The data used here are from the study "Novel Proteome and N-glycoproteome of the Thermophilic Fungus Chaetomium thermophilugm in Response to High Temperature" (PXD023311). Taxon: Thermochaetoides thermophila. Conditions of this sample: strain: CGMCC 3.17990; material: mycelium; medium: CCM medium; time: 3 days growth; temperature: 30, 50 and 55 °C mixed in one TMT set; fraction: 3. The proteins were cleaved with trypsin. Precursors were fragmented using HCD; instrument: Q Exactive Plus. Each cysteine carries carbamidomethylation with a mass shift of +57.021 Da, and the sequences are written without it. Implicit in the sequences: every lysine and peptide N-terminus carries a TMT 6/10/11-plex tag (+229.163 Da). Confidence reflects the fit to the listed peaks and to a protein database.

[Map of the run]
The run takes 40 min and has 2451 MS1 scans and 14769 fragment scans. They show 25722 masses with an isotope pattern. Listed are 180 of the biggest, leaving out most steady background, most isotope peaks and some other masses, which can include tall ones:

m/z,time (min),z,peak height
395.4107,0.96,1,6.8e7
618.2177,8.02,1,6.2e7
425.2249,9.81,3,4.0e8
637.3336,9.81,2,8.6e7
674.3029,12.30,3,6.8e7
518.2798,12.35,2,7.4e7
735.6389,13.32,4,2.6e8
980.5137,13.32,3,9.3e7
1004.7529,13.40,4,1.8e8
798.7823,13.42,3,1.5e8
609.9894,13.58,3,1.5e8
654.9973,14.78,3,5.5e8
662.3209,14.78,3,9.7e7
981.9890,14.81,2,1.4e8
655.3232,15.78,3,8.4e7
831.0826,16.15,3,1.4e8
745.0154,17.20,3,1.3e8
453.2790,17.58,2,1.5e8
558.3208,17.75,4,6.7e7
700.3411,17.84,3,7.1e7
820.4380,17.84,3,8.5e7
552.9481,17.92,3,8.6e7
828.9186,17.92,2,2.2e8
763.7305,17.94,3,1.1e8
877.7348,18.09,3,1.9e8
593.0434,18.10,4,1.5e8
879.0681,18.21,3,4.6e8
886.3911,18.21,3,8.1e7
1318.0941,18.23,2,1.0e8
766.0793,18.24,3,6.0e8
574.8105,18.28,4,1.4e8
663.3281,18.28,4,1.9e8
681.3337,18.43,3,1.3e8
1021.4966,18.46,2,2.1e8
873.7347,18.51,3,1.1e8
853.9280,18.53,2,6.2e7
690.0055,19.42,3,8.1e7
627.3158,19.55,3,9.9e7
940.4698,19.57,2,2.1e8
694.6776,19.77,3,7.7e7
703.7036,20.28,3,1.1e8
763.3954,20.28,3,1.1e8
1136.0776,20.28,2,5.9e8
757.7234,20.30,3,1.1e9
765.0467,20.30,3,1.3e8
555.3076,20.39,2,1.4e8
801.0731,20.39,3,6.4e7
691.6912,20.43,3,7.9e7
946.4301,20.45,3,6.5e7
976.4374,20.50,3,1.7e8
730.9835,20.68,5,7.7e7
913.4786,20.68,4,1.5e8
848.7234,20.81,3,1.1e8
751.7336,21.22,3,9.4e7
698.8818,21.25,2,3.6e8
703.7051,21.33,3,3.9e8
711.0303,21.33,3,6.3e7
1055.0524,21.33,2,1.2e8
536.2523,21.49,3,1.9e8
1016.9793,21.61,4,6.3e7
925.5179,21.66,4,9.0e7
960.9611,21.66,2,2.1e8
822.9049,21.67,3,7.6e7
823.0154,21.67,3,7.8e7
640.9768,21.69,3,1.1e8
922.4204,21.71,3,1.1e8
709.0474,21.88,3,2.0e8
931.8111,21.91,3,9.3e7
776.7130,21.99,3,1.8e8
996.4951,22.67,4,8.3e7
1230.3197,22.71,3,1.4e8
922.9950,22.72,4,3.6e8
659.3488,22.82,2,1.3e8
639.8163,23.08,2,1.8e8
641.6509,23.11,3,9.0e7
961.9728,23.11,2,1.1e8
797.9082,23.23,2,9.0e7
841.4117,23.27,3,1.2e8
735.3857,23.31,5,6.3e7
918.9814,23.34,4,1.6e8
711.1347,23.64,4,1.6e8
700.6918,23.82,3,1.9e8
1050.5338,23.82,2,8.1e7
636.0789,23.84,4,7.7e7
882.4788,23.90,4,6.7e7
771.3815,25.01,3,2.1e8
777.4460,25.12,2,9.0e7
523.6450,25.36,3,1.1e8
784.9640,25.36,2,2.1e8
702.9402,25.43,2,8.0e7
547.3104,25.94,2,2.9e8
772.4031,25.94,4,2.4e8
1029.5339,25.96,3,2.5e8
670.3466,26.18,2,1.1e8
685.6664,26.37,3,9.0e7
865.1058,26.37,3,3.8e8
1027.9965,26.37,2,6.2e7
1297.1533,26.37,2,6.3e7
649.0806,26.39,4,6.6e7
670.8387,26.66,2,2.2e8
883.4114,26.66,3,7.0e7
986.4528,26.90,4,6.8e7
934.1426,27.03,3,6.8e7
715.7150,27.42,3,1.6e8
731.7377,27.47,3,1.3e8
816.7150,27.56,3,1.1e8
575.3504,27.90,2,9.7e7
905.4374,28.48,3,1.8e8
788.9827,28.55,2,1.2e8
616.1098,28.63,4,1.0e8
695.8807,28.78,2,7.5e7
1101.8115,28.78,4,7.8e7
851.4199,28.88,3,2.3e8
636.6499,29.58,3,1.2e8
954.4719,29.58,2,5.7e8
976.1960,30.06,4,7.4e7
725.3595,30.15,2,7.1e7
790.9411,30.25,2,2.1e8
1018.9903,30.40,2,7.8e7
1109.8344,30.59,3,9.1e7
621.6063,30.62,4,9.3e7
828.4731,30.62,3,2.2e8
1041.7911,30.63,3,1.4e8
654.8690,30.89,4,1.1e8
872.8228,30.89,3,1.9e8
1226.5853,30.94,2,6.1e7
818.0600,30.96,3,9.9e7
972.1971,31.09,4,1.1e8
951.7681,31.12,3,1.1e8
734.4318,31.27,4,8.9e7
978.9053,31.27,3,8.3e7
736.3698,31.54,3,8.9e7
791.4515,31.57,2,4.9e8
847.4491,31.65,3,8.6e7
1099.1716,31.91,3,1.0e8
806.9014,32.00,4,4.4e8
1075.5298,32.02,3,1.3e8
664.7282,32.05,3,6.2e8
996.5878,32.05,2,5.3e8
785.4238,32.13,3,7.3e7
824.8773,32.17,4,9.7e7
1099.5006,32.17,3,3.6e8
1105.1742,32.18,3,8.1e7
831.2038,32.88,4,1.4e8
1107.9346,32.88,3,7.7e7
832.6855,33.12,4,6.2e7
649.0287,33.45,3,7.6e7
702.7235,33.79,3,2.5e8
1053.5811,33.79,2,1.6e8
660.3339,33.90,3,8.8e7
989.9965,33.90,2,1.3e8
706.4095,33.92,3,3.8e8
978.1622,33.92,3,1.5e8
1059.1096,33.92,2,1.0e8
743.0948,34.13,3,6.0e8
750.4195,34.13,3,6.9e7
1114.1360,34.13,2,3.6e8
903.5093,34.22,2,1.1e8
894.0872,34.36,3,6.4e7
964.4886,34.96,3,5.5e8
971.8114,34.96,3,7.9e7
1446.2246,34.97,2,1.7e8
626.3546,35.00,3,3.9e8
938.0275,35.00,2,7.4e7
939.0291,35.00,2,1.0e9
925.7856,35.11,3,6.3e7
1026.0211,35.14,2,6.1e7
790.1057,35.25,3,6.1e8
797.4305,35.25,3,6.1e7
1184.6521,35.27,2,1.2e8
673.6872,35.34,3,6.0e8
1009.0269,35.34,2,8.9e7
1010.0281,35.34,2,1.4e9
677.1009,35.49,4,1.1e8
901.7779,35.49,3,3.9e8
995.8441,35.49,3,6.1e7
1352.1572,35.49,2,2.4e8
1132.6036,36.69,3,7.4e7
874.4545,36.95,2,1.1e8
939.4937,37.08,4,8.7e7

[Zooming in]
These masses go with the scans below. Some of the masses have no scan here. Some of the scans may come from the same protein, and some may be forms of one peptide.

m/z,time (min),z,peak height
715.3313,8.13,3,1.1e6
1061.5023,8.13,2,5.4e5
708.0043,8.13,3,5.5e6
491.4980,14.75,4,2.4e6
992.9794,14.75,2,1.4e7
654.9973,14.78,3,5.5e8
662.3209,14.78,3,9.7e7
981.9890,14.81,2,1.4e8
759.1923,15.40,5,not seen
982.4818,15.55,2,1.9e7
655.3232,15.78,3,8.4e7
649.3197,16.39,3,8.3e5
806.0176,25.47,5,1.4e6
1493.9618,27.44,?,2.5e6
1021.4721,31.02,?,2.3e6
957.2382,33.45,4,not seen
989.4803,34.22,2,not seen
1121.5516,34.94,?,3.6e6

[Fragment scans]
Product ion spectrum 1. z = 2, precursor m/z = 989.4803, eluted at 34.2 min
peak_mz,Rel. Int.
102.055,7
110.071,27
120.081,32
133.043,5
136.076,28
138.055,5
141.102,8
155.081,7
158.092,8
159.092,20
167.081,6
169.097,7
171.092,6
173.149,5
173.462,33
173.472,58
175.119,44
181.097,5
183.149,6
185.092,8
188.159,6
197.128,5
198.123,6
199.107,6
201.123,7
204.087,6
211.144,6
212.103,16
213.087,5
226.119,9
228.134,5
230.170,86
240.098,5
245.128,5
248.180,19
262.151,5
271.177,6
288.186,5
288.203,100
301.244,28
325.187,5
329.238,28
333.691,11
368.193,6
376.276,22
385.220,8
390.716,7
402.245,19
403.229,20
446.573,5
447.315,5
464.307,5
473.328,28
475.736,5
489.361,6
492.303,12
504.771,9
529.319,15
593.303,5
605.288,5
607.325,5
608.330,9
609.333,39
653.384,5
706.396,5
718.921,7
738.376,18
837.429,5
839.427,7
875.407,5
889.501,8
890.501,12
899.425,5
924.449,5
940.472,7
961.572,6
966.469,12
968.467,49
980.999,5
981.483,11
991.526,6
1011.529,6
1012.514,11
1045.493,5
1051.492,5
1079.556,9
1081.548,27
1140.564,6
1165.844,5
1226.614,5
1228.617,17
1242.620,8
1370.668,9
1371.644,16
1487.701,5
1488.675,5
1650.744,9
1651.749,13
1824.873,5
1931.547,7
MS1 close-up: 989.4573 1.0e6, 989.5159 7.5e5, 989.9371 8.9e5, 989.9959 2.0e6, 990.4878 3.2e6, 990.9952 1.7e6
Candidate: VYN[Deamidated]ETELFFSDN[Deamidated]LR (confidence 99%)
Ions assigned: 102.055 (imm(E)), 120.081 (imm(F)), 136.076 (imm(Y)), 158.092 (y1-NH3), 175.119 (y1), 230.170 (tag ion), 271.177 (y2-NH3), 288.203 (y2), 301.244 (a1), 329.238 (b1), 385.220 (y3-H2O), 403.229 (y3), 464.307 (a2), 492.303 (b2), 605.288 (y5), 607.325 (b3), 837.429 (b5), 899.425 (y7), 966.469 (b6), 1012.514 (y8), 1079.556 (b7), 1226.614 (b8), 1371.644 (y11)

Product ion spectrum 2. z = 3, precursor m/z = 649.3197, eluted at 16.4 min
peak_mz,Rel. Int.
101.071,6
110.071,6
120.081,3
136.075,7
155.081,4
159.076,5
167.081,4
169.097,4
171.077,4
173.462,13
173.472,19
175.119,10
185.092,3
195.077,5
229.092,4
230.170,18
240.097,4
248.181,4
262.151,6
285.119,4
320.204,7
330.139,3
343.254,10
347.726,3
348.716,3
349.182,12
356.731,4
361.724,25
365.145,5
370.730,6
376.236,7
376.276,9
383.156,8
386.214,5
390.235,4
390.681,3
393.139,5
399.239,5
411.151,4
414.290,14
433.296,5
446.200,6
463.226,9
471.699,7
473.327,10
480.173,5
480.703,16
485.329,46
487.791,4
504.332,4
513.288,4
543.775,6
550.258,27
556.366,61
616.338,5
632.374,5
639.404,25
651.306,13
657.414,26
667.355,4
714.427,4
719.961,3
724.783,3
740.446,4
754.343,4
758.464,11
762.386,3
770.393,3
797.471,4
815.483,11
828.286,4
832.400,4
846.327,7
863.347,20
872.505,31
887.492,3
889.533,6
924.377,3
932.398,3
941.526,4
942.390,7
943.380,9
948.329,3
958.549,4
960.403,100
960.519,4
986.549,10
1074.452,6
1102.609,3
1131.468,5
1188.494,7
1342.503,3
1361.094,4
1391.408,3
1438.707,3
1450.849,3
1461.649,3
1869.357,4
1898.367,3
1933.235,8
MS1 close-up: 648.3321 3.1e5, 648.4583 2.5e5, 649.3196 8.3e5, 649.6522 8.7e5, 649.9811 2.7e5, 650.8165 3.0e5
Candidate: IAAATTGGNPN[Ammonia-loss]DTSNSSR (confidence 75%) / something else (confidence 25%)
Ions assigned: 159.076 (internal TG), 167.081 (internal PN[Ammonia-loss]-CO), 175.119 (y1), 195.077 (internal PN[Ammonia-loss]), 229.092 (internal GGN), 230.170 (tag ion), 262.151 (y2), 330.139 (internal TGGN), 343.254 (b1), 349.182 (y3), 411.151 (internal PN[Ammonia-loss]DT), 414.290 (b2), 446.200 (y4-NH3), 463.226 (y4), 471.699 (y9-H2O++), 480.703 (y9++), 485.329 (b3), 550.258 (y5), 556.366 (b4), 639.404 (b5-H2O), 651.306 (y6), 657.414 (b5), 740.446 (b6-H2O), 758.464 (b6), 797.471 (b7-H2O), 815.483 (b7), 846.327 (y8-NH3), 863.347 (y8), 872.505 (b8), 942.390 (y9-H2O), 943.380 (y9-NH3), 958.549 (a9), 960.403 (y9), 986.549 (b9), 1074.452 (y10), 1131.468 (y11), 1188.494 (y12)

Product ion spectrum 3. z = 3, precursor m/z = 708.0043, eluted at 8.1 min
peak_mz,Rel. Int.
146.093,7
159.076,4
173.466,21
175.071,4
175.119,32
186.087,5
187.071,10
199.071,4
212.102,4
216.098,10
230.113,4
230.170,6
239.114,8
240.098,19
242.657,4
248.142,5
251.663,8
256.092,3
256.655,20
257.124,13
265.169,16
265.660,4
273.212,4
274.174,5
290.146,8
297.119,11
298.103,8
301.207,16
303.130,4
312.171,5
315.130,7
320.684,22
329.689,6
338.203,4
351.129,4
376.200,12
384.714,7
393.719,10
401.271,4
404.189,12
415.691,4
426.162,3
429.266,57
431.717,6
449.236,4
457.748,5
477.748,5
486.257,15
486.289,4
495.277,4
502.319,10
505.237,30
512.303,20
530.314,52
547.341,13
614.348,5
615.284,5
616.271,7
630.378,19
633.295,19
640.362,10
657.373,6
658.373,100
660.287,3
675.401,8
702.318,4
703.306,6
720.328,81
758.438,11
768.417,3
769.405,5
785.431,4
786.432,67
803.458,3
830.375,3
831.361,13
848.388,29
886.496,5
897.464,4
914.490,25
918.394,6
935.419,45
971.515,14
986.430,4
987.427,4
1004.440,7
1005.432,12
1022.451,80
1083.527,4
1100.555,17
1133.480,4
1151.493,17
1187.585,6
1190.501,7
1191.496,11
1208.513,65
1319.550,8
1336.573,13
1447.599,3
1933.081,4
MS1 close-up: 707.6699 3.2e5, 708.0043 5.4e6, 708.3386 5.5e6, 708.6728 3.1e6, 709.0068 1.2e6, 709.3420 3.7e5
Candidate: AQTQQQGESSQSQTNDR (confidence 99%)
Ions assigned: 159.076 (internal GE-CO), 175.071 (internal SS), 175.119 (y1), 186.087 (internal QG), 187.071 (internal GE), 212.102 (internal QT-H2O), 216.098 (internal SQ), 230.113 (internal QT), 230.170 (tag ion), 257.124 (internal QQ), 273.212 (a1), 290.146 (y2), 297.119 (internal QGE-H2O), 301.207 (b1), 303.130 (internal SSQ), 315.130 (internal QGE), 401.271 (a2), 404.189 (y3), 415.691 (y7-H2O++), 429.266 (b2), 502.319 (a3), 505.237 (y4), 512.303 (b3-H2O), 530.314 (b3), 615.284 (y5-H2O), 616.271 (y5-NH3), 630.378 (a4), 633.295 (y5), 640.362 (b4-H2O), 658.373 (b4), 703.306 (y6-NH3), 720.328 (y6), 758.438 (a5), 768.417 (b5-H2O), 769.405 (b5-NH3), 786.432 (b5), 830.375 (y7-H2O), 831.361 (y7-NH3), 848.388 (y7), 886.496 (a6), 897.464 (b6-NH3), 914.490 (b6), 918.394 (y8-NH3), 935.419 (y8), 971.515 (b7), 1004.440 (y9-H2O), 1005.432 (y9-NH3), 1022.451 (y9), 1083.527 (b8-NH3), 1100.555 (b8), 1133.480 (y10-H2O), 1151.493 (y10), 1187.585 (b9), 1190.501 (y11-H2O), 1191.496 (y11-NH3), 1208.513 (y11), 1319.550 (y12-NH3), 1336.573 (y12), 1447.599 (y13-NH3)

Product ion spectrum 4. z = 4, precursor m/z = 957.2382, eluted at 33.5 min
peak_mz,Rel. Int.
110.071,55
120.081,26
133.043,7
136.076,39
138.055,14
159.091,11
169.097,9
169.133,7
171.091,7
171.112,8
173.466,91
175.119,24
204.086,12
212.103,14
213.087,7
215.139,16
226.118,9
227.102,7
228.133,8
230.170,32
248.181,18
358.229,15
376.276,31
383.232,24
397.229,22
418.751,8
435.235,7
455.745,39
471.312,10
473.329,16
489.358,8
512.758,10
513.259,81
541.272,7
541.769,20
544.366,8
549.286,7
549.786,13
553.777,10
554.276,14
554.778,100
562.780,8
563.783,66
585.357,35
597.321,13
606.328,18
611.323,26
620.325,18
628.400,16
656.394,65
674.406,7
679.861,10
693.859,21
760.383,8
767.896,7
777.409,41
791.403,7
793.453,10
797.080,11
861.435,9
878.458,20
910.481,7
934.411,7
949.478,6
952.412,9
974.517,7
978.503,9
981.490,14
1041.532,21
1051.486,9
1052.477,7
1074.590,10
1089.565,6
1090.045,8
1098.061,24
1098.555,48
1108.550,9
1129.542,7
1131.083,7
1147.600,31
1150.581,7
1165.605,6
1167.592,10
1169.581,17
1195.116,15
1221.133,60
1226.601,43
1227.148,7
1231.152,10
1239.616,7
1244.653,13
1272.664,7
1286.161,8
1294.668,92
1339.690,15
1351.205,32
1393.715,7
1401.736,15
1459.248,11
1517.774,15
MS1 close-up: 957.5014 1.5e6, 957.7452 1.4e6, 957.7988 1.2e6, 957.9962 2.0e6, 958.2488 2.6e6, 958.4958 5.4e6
Candidate: QLNAHN[Deamidated]DTIFFVNNRPFQVIGAGYTPNMFLR selected as M+1 (confidence 90%)
Ions assigned: 110.071 (imm(H)), 120.081 (imm(F)), 136.076 (imm(Y)), 171.112 (internal IG), 175.119 (y1), 212.103 (internal PN), 215.139 (internal TI), 228.133 (internal LN), 230.170 (tag ion), 358.229 (b1), 397.229 (b5++), 471.312 (b2), 549.286 (y4-NH3), 553.777 (b8-H2O++), 554.276 (b8-H2O++ isotope), 562.780 (b8++), 585.357 (b3), 628.400 (a4), 656.394 (b4), 760.383 (y6-NH3), 777.409 (y6), 793.453 (b5), 861.435 (y7-NH3), 878.458 (y7), 1098.061 (y19++), 1098.555 (y19++ isotope), 1147.600 (y20++), 1169.581 (y10), 1221.133 (y21++), 1226.601 (y11), 1286.161 (y22-NH3++), 1294.668 (y22++), 1339.690 (y12), 1351.205 (y23++), 1401.736 (y24++), 1459.248 (y25++)

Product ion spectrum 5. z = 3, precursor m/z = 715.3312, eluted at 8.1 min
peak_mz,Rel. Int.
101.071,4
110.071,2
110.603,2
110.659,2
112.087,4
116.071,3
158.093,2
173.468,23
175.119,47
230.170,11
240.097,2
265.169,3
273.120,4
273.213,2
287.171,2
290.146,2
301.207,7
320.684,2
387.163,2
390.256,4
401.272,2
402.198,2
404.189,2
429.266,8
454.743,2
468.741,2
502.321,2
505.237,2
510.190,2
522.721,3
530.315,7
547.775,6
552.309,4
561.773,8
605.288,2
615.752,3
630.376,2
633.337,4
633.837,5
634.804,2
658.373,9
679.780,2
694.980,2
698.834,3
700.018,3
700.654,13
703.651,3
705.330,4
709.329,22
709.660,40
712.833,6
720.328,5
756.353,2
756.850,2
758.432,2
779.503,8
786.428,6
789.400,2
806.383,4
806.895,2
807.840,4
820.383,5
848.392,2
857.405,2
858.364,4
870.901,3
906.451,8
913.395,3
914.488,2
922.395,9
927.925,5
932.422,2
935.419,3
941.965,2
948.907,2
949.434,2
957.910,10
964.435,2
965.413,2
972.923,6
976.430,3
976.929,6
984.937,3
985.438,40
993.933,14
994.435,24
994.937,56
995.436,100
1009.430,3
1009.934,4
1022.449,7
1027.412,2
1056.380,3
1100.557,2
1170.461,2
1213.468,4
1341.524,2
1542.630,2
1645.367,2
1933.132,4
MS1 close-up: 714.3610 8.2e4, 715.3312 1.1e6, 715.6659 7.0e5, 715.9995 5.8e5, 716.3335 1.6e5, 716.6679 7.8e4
Against scan 3, the neutral mass is about 21.98 Da heavier. The peaks in common include that scan's y1, y2, y3, y4, y6, y7, y8 and y9.
Candidate: AQTQQQGESSQSQTNDR with a sodium ion in place of a proton (+21.982 Da); the site is not settled (confidence 90%)
Ions assigned: 101.071 (imm(Q)), 112.087 (imm(R-NH3)), 158.093 (y1-NH3), 175.119 (y1), 230.170 (tag ion), 273.120 (y2-NH3), 273.213 (a1), 290.146 (y2), 301.207 (b1), 387.163 (y3-NH3), 401.272 (a2), 404.189 (y3), 429.266 (b2), 502.321 (a3), 505.237 (y4), 530.315 (b3), 615.752 (y11++), 630.376 (a4), 658.373 (b4), 679.780 (y12++), 709.329 (parent-H2O+++), 709.660 (parent-NH3+++), 720.328 (y6), 758.432 (a5), 786.428 (b5), 807.840 (y14++), 848.392 (y7), 858.364 (y15++), 913.395 (y16-H2O++), 914.488 (b6), 922.395 (y16++), 935.419 (y8), 1022.449 (y9), 1213.468 (y11-NH3), 1341.524 (y12-NH3)

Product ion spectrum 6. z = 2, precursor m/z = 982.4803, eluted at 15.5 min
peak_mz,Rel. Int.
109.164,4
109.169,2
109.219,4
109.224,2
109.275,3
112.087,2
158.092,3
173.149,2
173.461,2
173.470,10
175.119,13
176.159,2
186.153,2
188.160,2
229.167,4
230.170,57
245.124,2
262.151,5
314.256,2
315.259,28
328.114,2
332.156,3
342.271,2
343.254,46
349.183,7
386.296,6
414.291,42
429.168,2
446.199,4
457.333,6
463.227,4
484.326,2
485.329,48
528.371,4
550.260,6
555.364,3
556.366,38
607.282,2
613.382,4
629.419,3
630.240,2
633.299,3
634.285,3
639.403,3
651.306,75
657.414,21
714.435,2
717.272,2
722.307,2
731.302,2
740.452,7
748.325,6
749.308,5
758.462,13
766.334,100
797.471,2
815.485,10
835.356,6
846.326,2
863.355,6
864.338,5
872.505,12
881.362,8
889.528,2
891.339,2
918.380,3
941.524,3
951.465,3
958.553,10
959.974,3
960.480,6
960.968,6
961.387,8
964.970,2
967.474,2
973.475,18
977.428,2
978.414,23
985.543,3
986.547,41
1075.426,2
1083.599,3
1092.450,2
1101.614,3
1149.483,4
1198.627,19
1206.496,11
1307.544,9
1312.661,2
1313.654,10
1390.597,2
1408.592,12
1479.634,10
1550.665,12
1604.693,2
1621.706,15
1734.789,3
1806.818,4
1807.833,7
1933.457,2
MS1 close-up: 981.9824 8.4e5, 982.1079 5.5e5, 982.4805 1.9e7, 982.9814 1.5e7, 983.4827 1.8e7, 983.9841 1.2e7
Candidate: IAAATTGGNPN[Deamidated]DTSNSSR (confidence 99%)
Ions assigned: 112.087 (imm(R-NH3)), 158.092 (y1-NH3), 175.119 (y1), 230.170 (tag ion), 245.124 (y2-NH3), 262.151 (y2), 315.259 (a1), 328.114 (internal PN[Deamidated]D), 332.156 (y3-NH3), 343.254 (b1), 349.183 (y3), 386.296 (a2), 414.291 (b2), 446.199 (y4-NH3), 457.333 (a3), 463.227 (y4), 485.329 (b3), 528.371 (a4), 550.260 (y5), 556.366 (b4), 629.419 (a5), 630.240 (internal PN[Deamidated]DTSN), 633.299 (y6-H2O), 634.285 (y6-NH3), 639.403 (b5-H2O), 651.306 (y6), 657.414 (b5), 740.452 (b6-H2O), 748.325 (y7-H2O), 749.308 (y7-NH3), 758.462 (b6), 766.334 (y7), 797.471 (b7-H2O), 815.485 (b7), 863.355 (y8-H2O), 864.338 (y8-NH3), 872.505 (b8), 881.362 (y8), 958.553 (a9), 961.387 (y9-NH3), 973.475 (parent-H2O++), 978.414 (y9), 986.547 (b9), 1075.426 (y10-NH3), 1083.599 (b10), 1092.450 (y10), 1149.483 (y11), 1198.627 (b11), 1206.496 (y12), 1307.544 (y13), 1313.654 (b12), 1408.592 (y14), 1479.634 (y15), 1550.665 (y16), 1604.693 (y17-NH3), 1621.706 (y17)

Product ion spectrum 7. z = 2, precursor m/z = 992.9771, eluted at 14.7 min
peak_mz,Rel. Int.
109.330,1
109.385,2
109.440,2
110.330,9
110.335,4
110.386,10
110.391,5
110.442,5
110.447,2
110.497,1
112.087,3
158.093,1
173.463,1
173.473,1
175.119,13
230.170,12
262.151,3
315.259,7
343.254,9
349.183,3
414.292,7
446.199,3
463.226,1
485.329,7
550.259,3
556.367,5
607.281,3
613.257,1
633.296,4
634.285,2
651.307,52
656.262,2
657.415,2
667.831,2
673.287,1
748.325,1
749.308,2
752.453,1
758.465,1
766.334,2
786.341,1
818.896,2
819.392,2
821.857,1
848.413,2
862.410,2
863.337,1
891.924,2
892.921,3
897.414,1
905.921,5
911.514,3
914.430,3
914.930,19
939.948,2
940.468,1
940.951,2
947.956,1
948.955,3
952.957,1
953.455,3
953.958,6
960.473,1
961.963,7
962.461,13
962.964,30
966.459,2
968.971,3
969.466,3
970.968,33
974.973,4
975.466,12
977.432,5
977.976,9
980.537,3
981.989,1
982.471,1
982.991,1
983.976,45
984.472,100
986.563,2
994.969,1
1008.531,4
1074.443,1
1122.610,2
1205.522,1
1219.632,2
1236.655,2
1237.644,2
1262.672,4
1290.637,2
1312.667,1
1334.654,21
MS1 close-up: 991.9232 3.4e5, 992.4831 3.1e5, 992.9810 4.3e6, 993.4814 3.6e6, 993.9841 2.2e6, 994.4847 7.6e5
Candidate: unidentified

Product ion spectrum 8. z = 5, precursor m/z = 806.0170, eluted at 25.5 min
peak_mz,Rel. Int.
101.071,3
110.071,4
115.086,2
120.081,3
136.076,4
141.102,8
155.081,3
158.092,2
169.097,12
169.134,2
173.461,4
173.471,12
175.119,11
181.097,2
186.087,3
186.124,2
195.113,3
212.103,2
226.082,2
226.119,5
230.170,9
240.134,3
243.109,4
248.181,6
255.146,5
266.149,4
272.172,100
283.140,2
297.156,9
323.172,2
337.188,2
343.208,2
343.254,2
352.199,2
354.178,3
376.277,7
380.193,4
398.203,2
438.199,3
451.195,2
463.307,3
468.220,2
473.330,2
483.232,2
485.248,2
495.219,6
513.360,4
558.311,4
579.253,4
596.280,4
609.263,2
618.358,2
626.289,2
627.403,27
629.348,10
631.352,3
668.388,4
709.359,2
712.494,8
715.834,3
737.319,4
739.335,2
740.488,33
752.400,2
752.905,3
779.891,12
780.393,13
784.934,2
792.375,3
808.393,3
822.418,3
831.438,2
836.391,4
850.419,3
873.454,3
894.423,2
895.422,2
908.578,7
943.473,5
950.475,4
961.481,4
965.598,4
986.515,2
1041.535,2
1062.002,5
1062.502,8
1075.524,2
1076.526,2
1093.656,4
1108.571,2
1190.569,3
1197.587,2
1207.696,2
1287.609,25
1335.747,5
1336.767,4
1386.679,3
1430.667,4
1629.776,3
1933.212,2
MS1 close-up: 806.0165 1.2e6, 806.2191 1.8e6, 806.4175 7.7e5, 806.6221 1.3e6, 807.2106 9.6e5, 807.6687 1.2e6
Candidate: LGLNLPAGQNQPAQPPAN[Deamidated]NGGQVPGGDRPAQAPGAPDPR selected as M+1 (confidence 50%) / LGLNLPAGQNQPAQPPAN[Deamidated]N[Deamidated]GGQVPGGDRPAQAPGAPDPR (confidence 15%) / LGLNLPAGQNQPAQ[Deamidated]PPANN[Deamidated]GGQVPGGDRPAQAPGAPDPR (confidence 15%) / LGLNLPAGQNQPAQ[Deamidated]PPANNGGQVPGGDRPAQAPGAPDPR selected as M+1 (confidence 5%) / something else (confidence 15%)
Ions assigned (top candidate): 101.071 (imm(Q)), 141.102 (internal PA-CO), 155.081 (internal PG), 158.092 (y1-NH3), 169.097 (internal PA), 175.119 (y1), 186.087 (internal GQ), 195.113 (internal PP), 212.103 (internal PGG), 226.119 (internal QP), 230.170 (tag ion), 243.109 (internal QN), 255.146 (y2-NH3), 266.149 (internal PPA), 272.172 (y2), 297.156 (internal QPA), 323.172 (internal QPP), 343.254 (b1), 354.178 (internal PAGQ), 438.199 (internal PGAPD), 468.220 (internal QNQP), 483.232 (internal PGGDR), 495.219 (internal PPAN[Deamidated]N), 513.360 (b3), 596.280 (internal PAGQNQ), 627.403 (b4), 709.359 (y7), 712.494 (a5), 740.488 (b5), 779.891 (y16++), 780.393 (y8), 908.578 (b7), 950.475 (y20++), 961.481 (y10-H2O), 965.598 (b8), 1093.656 (b9), 1197.587 (y25++), 1207.696 (b10), 1335.747 (b11), 1386.679 (y14-H2O)

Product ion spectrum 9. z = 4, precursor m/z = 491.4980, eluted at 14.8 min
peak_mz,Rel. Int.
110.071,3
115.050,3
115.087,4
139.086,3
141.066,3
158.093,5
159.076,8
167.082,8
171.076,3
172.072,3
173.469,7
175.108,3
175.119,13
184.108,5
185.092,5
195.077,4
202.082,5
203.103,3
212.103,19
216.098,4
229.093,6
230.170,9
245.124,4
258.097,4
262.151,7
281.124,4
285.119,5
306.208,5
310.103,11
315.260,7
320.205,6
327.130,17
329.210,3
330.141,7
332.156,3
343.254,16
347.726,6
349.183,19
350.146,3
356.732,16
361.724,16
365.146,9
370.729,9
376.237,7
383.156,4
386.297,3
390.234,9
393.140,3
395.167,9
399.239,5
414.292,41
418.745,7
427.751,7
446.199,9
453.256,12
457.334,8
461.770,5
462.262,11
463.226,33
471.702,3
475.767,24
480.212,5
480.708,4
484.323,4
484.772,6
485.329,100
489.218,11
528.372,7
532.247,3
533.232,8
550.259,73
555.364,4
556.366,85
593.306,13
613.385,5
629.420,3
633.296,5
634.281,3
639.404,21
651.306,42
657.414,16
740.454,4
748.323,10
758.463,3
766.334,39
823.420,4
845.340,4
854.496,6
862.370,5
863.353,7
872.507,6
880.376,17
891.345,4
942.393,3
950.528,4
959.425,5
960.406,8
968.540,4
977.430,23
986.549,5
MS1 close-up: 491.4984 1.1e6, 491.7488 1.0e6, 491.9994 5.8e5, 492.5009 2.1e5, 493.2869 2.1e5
Against scan 6, this peptide measures about 0.98 Da lighter. Recurring here: that scan's b9, y1, y2, y3, y4, y5, y6 and y7. Moved by the same mass: that scan's y8 to 880.376, y9 to 977.430.
Candidate: IAAATTGGNPNDTSNSSR (confidence 99%)
Ions assigned: 115.050 (internal GG), 141.066 (internal TG-H2O), 158.093 (y1-NH3), 159.076 (internal TG), 172.072 (internal GN), 175.108 (internal TT-CO), 175.119 (y1), 184.108 (internal NP-CO), 185.092 (internal TT-H2O), 202.082 (internal SN), 203.103 (internal TT), 212.103 (internal NP), 216.098 (internal TGG), 229.093 (internal GGN), 230.170 (tag ion), 245.124 (y2-NH3), 262.151 (y2), 315.260 (a1), 327.130 (internal PND), 330.141 (internal TGGN), 332.156 (y3-NH3), 343.254 (b1), 349.183 (y3), 386.297 (a2), 414.292 (b2), 446.199 (y4-NH3), 457.334 (a3), 463.226 (y4), 480.212 (y9-H2O++), 480.708 (y9-NH3++), 485.329 (b3), 489.218 (y9++), 528.372 (a4), 532.247 (y5-H2O), 533.232 (y5-NH3), 550.259 (y5), 556.366 (b4), 629.420 (a5), 633.296 (y6-H2O), 634.281 (y6-NH3), 639.404 (b5-H2O), 651.306 (y6), 657.414 (b5), 740.454 (b6-H2O), 748.323 (y7-H2O), 758.463 (b6), 766.334 (y7), 854.496 (b8-H2O), 862.370 (y8-H2O), 863.353 (y8-NH3), 872.507 (b8), 880.376 (y8), 959.425 (y9-H2O), 960.406 (y9-NH3), 968.540 (b9-H2O), 977.430 (y9), 986.549 (b9)

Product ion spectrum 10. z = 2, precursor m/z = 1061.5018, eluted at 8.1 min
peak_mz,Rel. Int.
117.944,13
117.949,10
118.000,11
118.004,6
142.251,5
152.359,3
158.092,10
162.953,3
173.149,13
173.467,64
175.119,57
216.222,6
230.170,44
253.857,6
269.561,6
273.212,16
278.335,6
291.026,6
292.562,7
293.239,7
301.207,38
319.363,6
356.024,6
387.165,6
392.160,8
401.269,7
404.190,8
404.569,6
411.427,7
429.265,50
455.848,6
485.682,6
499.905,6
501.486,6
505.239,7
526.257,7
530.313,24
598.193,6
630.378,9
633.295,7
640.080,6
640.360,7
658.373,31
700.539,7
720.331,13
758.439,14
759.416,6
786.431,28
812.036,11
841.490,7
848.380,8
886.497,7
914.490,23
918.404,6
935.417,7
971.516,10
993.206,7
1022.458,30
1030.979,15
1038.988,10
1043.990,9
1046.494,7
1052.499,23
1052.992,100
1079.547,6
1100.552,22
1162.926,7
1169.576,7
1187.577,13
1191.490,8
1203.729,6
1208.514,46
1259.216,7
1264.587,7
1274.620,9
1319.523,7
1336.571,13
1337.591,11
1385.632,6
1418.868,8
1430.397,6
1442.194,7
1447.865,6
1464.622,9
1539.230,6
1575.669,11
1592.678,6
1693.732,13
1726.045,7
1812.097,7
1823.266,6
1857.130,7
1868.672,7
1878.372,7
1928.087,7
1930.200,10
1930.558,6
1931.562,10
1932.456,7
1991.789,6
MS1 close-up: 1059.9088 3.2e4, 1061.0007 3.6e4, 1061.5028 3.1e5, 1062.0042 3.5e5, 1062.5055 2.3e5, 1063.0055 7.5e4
The same neutral mass as scan 3, at another charge and at about the same time. Shared peaks include that scan's y4, y5, y6, y7, y8, y9, y11 and y12.
Candidate: AQTQQQGESSQSQTNDR (confidence 99%)
Ions assigned: 158.092 (y1-NH3), 175.119 (y1), 230.170 (tag ion), 273.212 (a1), 301.207 (b1), 387.165 (y3-NH3), 401.269 (a2), 404.190 (y3), 429.265 (b2), 505.239 (y4), 530.313 (b3), 630.378 (a4), 633.295 (y5), 640.360 (b4-H2O), 658.373 (b4), 720.331 (y6), 758.439 (a5), 786.431 (b5), 848.380 (y7), 886.497 (a6), 914.490 (b6), 918.404 (y8-NH3), 935.417 (y8), 971.516 (b7), 1022.458 (y9), 1052.499 (parent-H2O++), 1052.992 (parent-NH3++), 1100.552 (b8), 1169.576 (b9-H2O), 1187.577 (b9), 1191.490 (y11-NH3), 1208.514 (y11), 1274.620 (b10), 1336.571 (y12), 1385.632 (b11-NH3), 1464.622 (y13), 1575.669 (y14-NH3), 1592.678 (y14), 1693.732 (y15)

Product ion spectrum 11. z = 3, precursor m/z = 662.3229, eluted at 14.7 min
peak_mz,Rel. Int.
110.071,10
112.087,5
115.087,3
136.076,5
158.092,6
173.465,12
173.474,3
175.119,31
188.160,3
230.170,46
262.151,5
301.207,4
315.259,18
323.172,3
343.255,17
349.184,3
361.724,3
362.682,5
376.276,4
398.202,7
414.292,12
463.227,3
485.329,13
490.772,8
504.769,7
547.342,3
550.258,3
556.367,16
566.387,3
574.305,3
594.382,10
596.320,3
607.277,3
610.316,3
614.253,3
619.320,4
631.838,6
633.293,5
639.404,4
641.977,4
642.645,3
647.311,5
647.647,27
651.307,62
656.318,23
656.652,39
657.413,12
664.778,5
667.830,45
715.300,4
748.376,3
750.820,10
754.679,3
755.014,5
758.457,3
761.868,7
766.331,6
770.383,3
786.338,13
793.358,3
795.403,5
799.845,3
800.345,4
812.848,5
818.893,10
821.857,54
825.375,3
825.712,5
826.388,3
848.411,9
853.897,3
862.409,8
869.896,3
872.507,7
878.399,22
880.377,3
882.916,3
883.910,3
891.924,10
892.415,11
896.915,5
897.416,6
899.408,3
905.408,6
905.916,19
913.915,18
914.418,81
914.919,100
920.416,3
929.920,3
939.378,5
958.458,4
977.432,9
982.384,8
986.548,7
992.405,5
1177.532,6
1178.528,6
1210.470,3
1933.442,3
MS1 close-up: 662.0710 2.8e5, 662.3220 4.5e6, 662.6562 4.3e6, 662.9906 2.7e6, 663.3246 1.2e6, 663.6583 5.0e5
Candidate: none found

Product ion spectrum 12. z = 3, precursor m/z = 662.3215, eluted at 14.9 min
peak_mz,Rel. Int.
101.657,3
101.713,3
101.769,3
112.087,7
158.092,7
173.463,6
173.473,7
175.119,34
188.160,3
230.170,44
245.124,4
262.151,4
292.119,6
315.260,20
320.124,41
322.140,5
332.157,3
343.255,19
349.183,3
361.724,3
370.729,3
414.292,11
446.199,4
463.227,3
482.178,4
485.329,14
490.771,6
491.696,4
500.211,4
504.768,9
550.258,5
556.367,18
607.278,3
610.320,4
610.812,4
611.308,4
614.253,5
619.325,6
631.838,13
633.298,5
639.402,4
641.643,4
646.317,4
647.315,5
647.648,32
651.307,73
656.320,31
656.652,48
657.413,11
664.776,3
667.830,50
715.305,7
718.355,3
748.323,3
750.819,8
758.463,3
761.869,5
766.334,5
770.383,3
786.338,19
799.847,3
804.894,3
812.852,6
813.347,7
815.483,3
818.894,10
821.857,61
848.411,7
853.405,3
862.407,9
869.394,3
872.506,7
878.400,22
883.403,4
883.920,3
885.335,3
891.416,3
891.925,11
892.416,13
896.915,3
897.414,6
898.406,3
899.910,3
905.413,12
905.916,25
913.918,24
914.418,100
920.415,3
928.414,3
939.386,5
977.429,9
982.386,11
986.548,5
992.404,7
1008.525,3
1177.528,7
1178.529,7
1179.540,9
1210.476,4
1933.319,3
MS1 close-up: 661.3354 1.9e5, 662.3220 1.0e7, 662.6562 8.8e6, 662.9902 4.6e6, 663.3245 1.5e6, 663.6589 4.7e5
Compared with scan 9, this peptide measures about 21.98 Da heavier. The peaks in common include scan 9's b8, b9, y1, y2, y3, y4, y5 and y6. Shifted by that mass, divided by the ion's charge: scan 9's y9++ to 500.211.
Candidate: IAAATTGGNPNDTSNSSR + a sodium ion in place of a proton (+21.982 Da) (site open) (confidence 90%)
Ions assigned: 112.087 (imm(R-NH3)), 158.092 (y1-NH3), 175.119 (y1), 230.170 (tag ion), 245.124 (y2-NH3), 262.151 (y2), 315.260 (a1), 332.157 (y3-NH3), 343.255 (b1), 349.183 (y3), 414.292 (b2), 446.199 (y4-NH3), 463.227 (y4), 485.329 (b3), 491.696 (y9-NH3++), 500.211 (y9++), 550.258 (y5), 556.367 (b4), 614.253 (y12++), 633.298 (y6-H2O), 639.402 (b5-H2O), 651.307 (y6), 656.320 (parent-H2O+++), 656.652 (parent-NH3+++), 657.413 (b5), 664.776 (y13++), 715.305 (y14++), 750.819 (y15++), 758.463 (b6), 786.338 (y16++), 812.852 (y17-H2O++), 813.347 (y17-NH3++), 815.483 (b7), 821.857 (y17++), 872.506 (b8), 885.335 (y8-NH3), 982.386 (y9-NH3), 986.548 (b9), 1210.476 (y12-NH3)

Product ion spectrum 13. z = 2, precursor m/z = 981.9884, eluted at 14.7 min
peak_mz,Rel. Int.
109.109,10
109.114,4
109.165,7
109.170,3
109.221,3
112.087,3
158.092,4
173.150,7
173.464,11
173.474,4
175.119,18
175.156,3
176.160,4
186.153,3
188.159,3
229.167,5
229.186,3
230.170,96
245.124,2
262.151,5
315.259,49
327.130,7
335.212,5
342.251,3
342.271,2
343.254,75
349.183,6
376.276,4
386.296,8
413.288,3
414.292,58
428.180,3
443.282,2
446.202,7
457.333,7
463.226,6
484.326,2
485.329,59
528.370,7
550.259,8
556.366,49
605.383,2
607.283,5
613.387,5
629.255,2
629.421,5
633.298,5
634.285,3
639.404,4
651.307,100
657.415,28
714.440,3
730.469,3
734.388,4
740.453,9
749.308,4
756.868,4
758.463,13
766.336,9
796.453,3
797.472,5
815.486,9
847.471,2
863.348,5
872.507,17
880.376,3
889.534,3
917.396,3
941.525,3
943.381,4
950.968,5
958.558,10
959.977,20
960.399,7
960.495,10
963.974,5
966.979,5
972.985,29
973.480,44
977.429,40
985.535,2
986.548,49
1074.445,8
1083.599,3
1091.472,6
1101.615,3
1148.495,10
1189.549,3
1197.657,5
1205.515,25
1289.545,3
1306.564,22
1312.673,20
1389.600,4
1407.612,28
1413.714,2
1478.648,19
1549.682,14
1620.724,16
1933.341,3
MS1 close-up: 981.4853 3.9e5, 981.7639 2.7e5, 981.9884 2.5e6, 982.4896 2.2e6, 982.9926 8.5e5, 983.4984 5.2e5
The same neutral mass as scan 9, at another charge and at about the same time. Shared peaks include scan 9's y2, y3, y4, y5, y6, y7, y8 and y9.
Candidate: IAAATTGGNPNDTSNSSR (confidence 99%)
Ions assigned: 112.087 (imm(R-NH3)), 158.092 (y1-NH3), 175.119 (y1), 230.170 (tag ion), 245.124 (y2-NH3), 262.151 (y2), 315.259 (a1), 327.130 (internal PND), 343.254 (b1), 349.183 (y3), 386.296 (a2), 414.292 (b2), 428.180 (internal PNDT), 446.202 (y4-NH3), 457.333 (a3), 463.226 (y4), 485.329 (b3), 528.370 (a4), 550.259 (y5), 556.366 (b4), 629.255 (internal PNDTSN), 629.421 (a5), 633.298 (y6-H2O), 634.285 (y6-NH3), 639.404 (b5-H2O), 651.307 (y6), 657.415 (b5), 730.469 (a6), 740.453 (b6-H2O), 749.308 (y7-NH3), 758.463 (b6), 766.336 (y7), 797.472 (b7-H2O), 815.486 (b7), 863.348 (y8-NH3), 872.507 (b8), 880.376 (y8), 958.558 (a9), 960.399 (y9-NH3), 972.985 (parent-H2O++), 973.480 (parent-NH3++), 977.429 (y9), 986.548 (b9), 1074.445 (y10-NH3), 1083.599 (b10), 1091.472 (y10), 1148.495 (y11), 1205.515 (y12), 1289.545 (y13-NH3), 1306.564 (y13), 1312.673 (b12), 1389.600 (y14-H2O), 1407.612 (y14), 1413.714 (b13), 1478.648 (y15), 1549.682 (y16), 1620.724 (y17)

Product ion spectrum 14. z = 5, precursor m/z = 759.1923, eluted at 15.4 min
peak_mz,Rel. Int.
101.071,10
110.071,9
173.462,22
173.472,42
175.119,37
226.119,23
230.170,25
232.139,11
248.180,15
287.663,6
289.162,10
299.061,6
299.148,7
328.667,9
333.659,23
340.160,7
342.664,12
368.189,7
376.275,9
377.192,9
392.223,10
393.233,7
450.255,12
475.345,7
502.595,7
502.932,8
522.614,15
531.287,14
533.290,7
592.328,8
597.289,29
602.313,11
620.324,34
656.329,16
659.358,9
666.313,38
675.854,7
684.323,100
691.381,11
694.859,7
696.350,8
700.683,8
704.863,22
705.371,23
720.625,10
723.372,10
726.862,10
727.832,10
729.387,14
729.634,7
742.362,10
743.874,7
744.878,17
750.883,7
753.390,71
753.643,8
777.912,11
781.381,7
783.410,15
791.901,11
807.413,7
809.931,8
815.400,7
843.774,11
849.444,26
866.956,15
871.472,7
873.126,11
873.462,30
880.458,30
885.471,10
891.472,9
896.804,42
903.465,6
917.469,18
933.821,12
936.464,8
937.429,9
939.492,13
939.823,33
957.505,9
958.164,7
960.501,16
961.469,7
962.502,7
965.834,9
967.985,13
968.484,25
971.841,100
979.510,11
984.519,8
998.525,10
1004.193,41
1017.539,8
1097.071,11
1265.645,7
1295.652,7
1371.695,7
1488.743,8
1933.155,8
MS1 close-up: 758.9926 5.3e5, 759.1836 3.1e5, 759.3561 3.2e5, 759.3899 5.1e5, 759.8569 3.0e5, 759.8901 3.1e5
Candidate: YGM[Oxidation]SPPPQAAPTRPHPQNLPPTSSRPPPSPTER selected as M+1 (confidence 98%)
Ions assigned: 101.071 (imm(Q)), 110.071 (imm(H)), 175.119 (y1), 226.119 (internal PQ), 230.170 (tag ion), 340.160 (internal PQN), 393.233 (b1), 450.255 (b2), 502.595 (y14+++), 502.932 (y14+++ isotope), 533.290 (b3-CH4SO), 597.289 (b3), 620.324 (b4-CH4SO), 656.329 (a4), 666.313 (b4-H2O), 684.323 (b4), 696.350 (y13-NH3++), 704.863 (y13++), 705.371 (y13++ isotope), 744.878 (y14-NH3++), 753.390 (y14++), 781.381 (b5), 791.901 (b13-NH3++), 809.931 (y15++), 849.444 (y23+++), 866.956 (y16++), 873.126 (y24+++), 873.462 (y24+++ isotope), 880.458 (y8), 896.804 (y25+++), 917.469 (b15++), 939.492 (y26+++), 939.823 (y26+++ isotope), 971.841 (y27+++), 979.510 (y18++), 1004.193 (y28+++), 1488.743 (y14-NH3)

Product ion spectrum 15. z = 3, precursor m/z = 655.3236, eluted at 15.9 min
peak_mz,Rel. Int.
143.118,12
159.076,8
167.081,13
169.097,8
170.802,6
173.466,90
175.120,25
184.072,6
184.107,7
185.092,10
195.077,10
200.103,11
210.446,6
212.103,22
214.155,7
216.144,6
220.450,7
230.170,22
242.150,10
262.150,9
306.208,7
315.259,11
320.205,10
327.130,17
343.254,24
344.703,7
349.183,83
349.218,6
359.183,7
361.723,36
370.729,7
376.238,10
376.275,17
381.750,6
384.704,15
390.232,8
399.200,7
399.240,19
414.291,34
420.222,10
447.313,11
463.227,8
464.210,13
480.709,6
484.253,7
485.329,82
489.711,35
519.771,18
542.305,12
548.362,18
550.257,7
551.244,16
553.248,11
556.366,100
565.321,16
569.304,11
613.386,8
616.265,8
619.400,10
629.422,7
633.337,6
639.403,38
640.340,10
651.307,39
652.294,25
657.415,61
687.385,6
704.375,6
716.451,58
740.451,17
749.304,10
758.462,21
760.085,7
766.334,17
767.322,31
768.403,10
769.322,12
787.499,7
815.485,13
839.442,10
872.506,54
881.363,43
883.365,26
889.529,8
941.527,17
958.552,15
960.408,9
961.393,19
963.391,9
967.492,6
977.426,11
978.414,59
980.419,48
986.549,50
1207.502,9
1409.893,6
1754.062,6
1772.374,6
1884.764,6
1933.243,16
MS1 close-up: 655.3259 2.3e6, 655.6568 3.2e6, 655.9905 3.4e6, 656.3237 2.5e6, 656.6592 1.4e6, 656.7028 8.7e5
Same neutral mass as scan 6, in a different charge state and at about the same time. A modification may sit on another residue here, which would move the fragments between the two sites. Shared peaks include scan 6's b7, b8, b9, y1, y2, y3, y8 and y9.
Candidate: IAAATTGGNPNDTSN[Deamidated]SSR (confidence 80%) / IAAATTGGNPN[Deamidated]DTSNSSR (confidence 15%)
Same sequence; the site is what is uncertain.
Ions assigned (top candidate): 159.076 (internal TG), 175.120 (y1), 184.107 (internal NP-CO), 212.103 (internal NP), 230.170 (tag ion), 262.150 (y2), 315.259 (a1), 327.130 (internal PND), 343.254 (b1), 349.183 (y3), 414.291 (b2), 464.210 (y4), 480.709 (y9-H2O++), 485.329 (b3), 489.711 (y9++), 551.244 (y5), 556.366 (b4), 629.422 (a5), 639.403 (b5-H2O), 652.294 (y6), 657.415 (b5), 740.451 (b6-H2O), 749.304 (y7-H2O), 758.462 (b6), 767.322 (y7), 815.485 (b7), 872.506 (b8), 881.363 (y8), 958.552 (a9), 960.408 (y9-H2O), 961.393 (y9-NH3), 978.414 (y9), 986.549 (b9)

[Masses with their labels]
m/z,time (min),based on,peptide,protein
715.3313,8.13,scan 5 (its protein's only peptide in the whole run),"AQTQQQGESSQSQTNDR plus a sodium ion in place of a proton (+21.982 Da), site not determined",P-type Na(+) transporter (G0S451) (rests on one peptide)
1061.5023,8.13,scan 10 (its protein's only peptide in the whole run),AQTQQQGESSQSQTNDR,P-type Na(+) transporter (G0S451) (rests on one peptide)
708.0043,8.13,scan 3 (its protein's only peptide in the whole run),AQTQQQGESSQSQTNDR,P-type Na(+) transporter (G0S451) (rests on one peptide)
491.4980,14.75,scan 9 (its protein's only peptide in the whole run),IAAATTGGNPNDTSNSSR,3-hydroxybutyryl-CoA dehydrogenase-like protein (G0S824) (rests on one peptide)
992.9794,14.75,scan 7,no label,-
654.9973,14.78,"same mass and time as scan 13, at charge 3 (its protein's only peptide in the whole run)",IAAATTGGNPNDTSNSSR,3-hydroxybutyryl-CoA dehydrogenase-like protein (G0S824) (rests on one peptide)
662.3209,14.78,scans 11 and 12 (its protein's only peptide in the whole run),"IAAATTGGNPNDTSNSSR and a sodium ion in place of a proton (+21.982 Da), position not fixed by the fragments",3-hydroxybutyryl-CoA dehydrogenase-like protein (G0S824) (rests on one peptide)
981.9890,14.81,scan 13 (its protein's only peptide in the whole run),IAAATTGGNPNDTSNSSR,3-hydroxybutyryl-CoA dehydrogenase-like protein (G0S824) (rests on one peptide)
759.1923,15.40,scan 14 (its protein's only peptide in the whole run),YGM[Oxidation]SPPPQAAPTRPHPQNLPPTSSRPPPSPTER selected as M+1,Putative calcium ion binding protein (G0S0F1) (rests on one peptide)
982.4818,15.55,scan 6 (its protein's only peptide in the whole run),IAAATTGGNPN[Deamidated]DTSNSSR,3-hydroxybutyryl-CoA dehydrogenase-like protein (G0S824) (rests on one peptide)
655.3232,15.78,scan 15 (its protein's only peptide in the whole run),IAAATTGGNPNDTSN[Deamidated]SSR (site uncertain),3-hydroxybutyryl-CoA dehydrogenase-like protein (G0S824) (rests on one peptide)
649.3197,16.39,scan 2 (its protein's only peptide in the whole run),IAAATTGGNPN[Ammonia-loss]DTSNSSR (uncertain),"3-hydroxybutyryl-CoA dehydrogenase-like protein (G0S824), if the peptide is right (rests on one peptide)"
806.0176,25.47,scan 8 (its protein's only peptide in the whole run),LGLNLPAGQNQPAQPPAN[Deamidated]NGGQVPGGDRPAQAPGAPDPR selected as M+1 (modification uncertain),RING-type E3 ubiquitin transferase (G0SGY6) (rests on one peptide)
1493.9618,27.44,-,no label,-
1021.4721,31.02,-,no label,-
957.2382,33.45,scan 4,QLNAHN[Deamidated]DTIFFVNNRPFQVIGAGYTPNMFLR selected as M+1,Hydrolase-like protein (G0SB94)
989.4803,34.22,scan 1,VYN[Deamidated]ETELFFSDN[Deamidated]LR,Hydrolase-like protein (G0SB94)
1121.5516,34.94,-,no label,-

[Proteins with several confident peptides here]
- Scans 1 and 4: 2 peptides of Hydrolase-like protein (CTHT_0049390, G0SB94, Chaetomium thermophilum). These scans cover residues 81-94 and 331-361 of its 897 residues.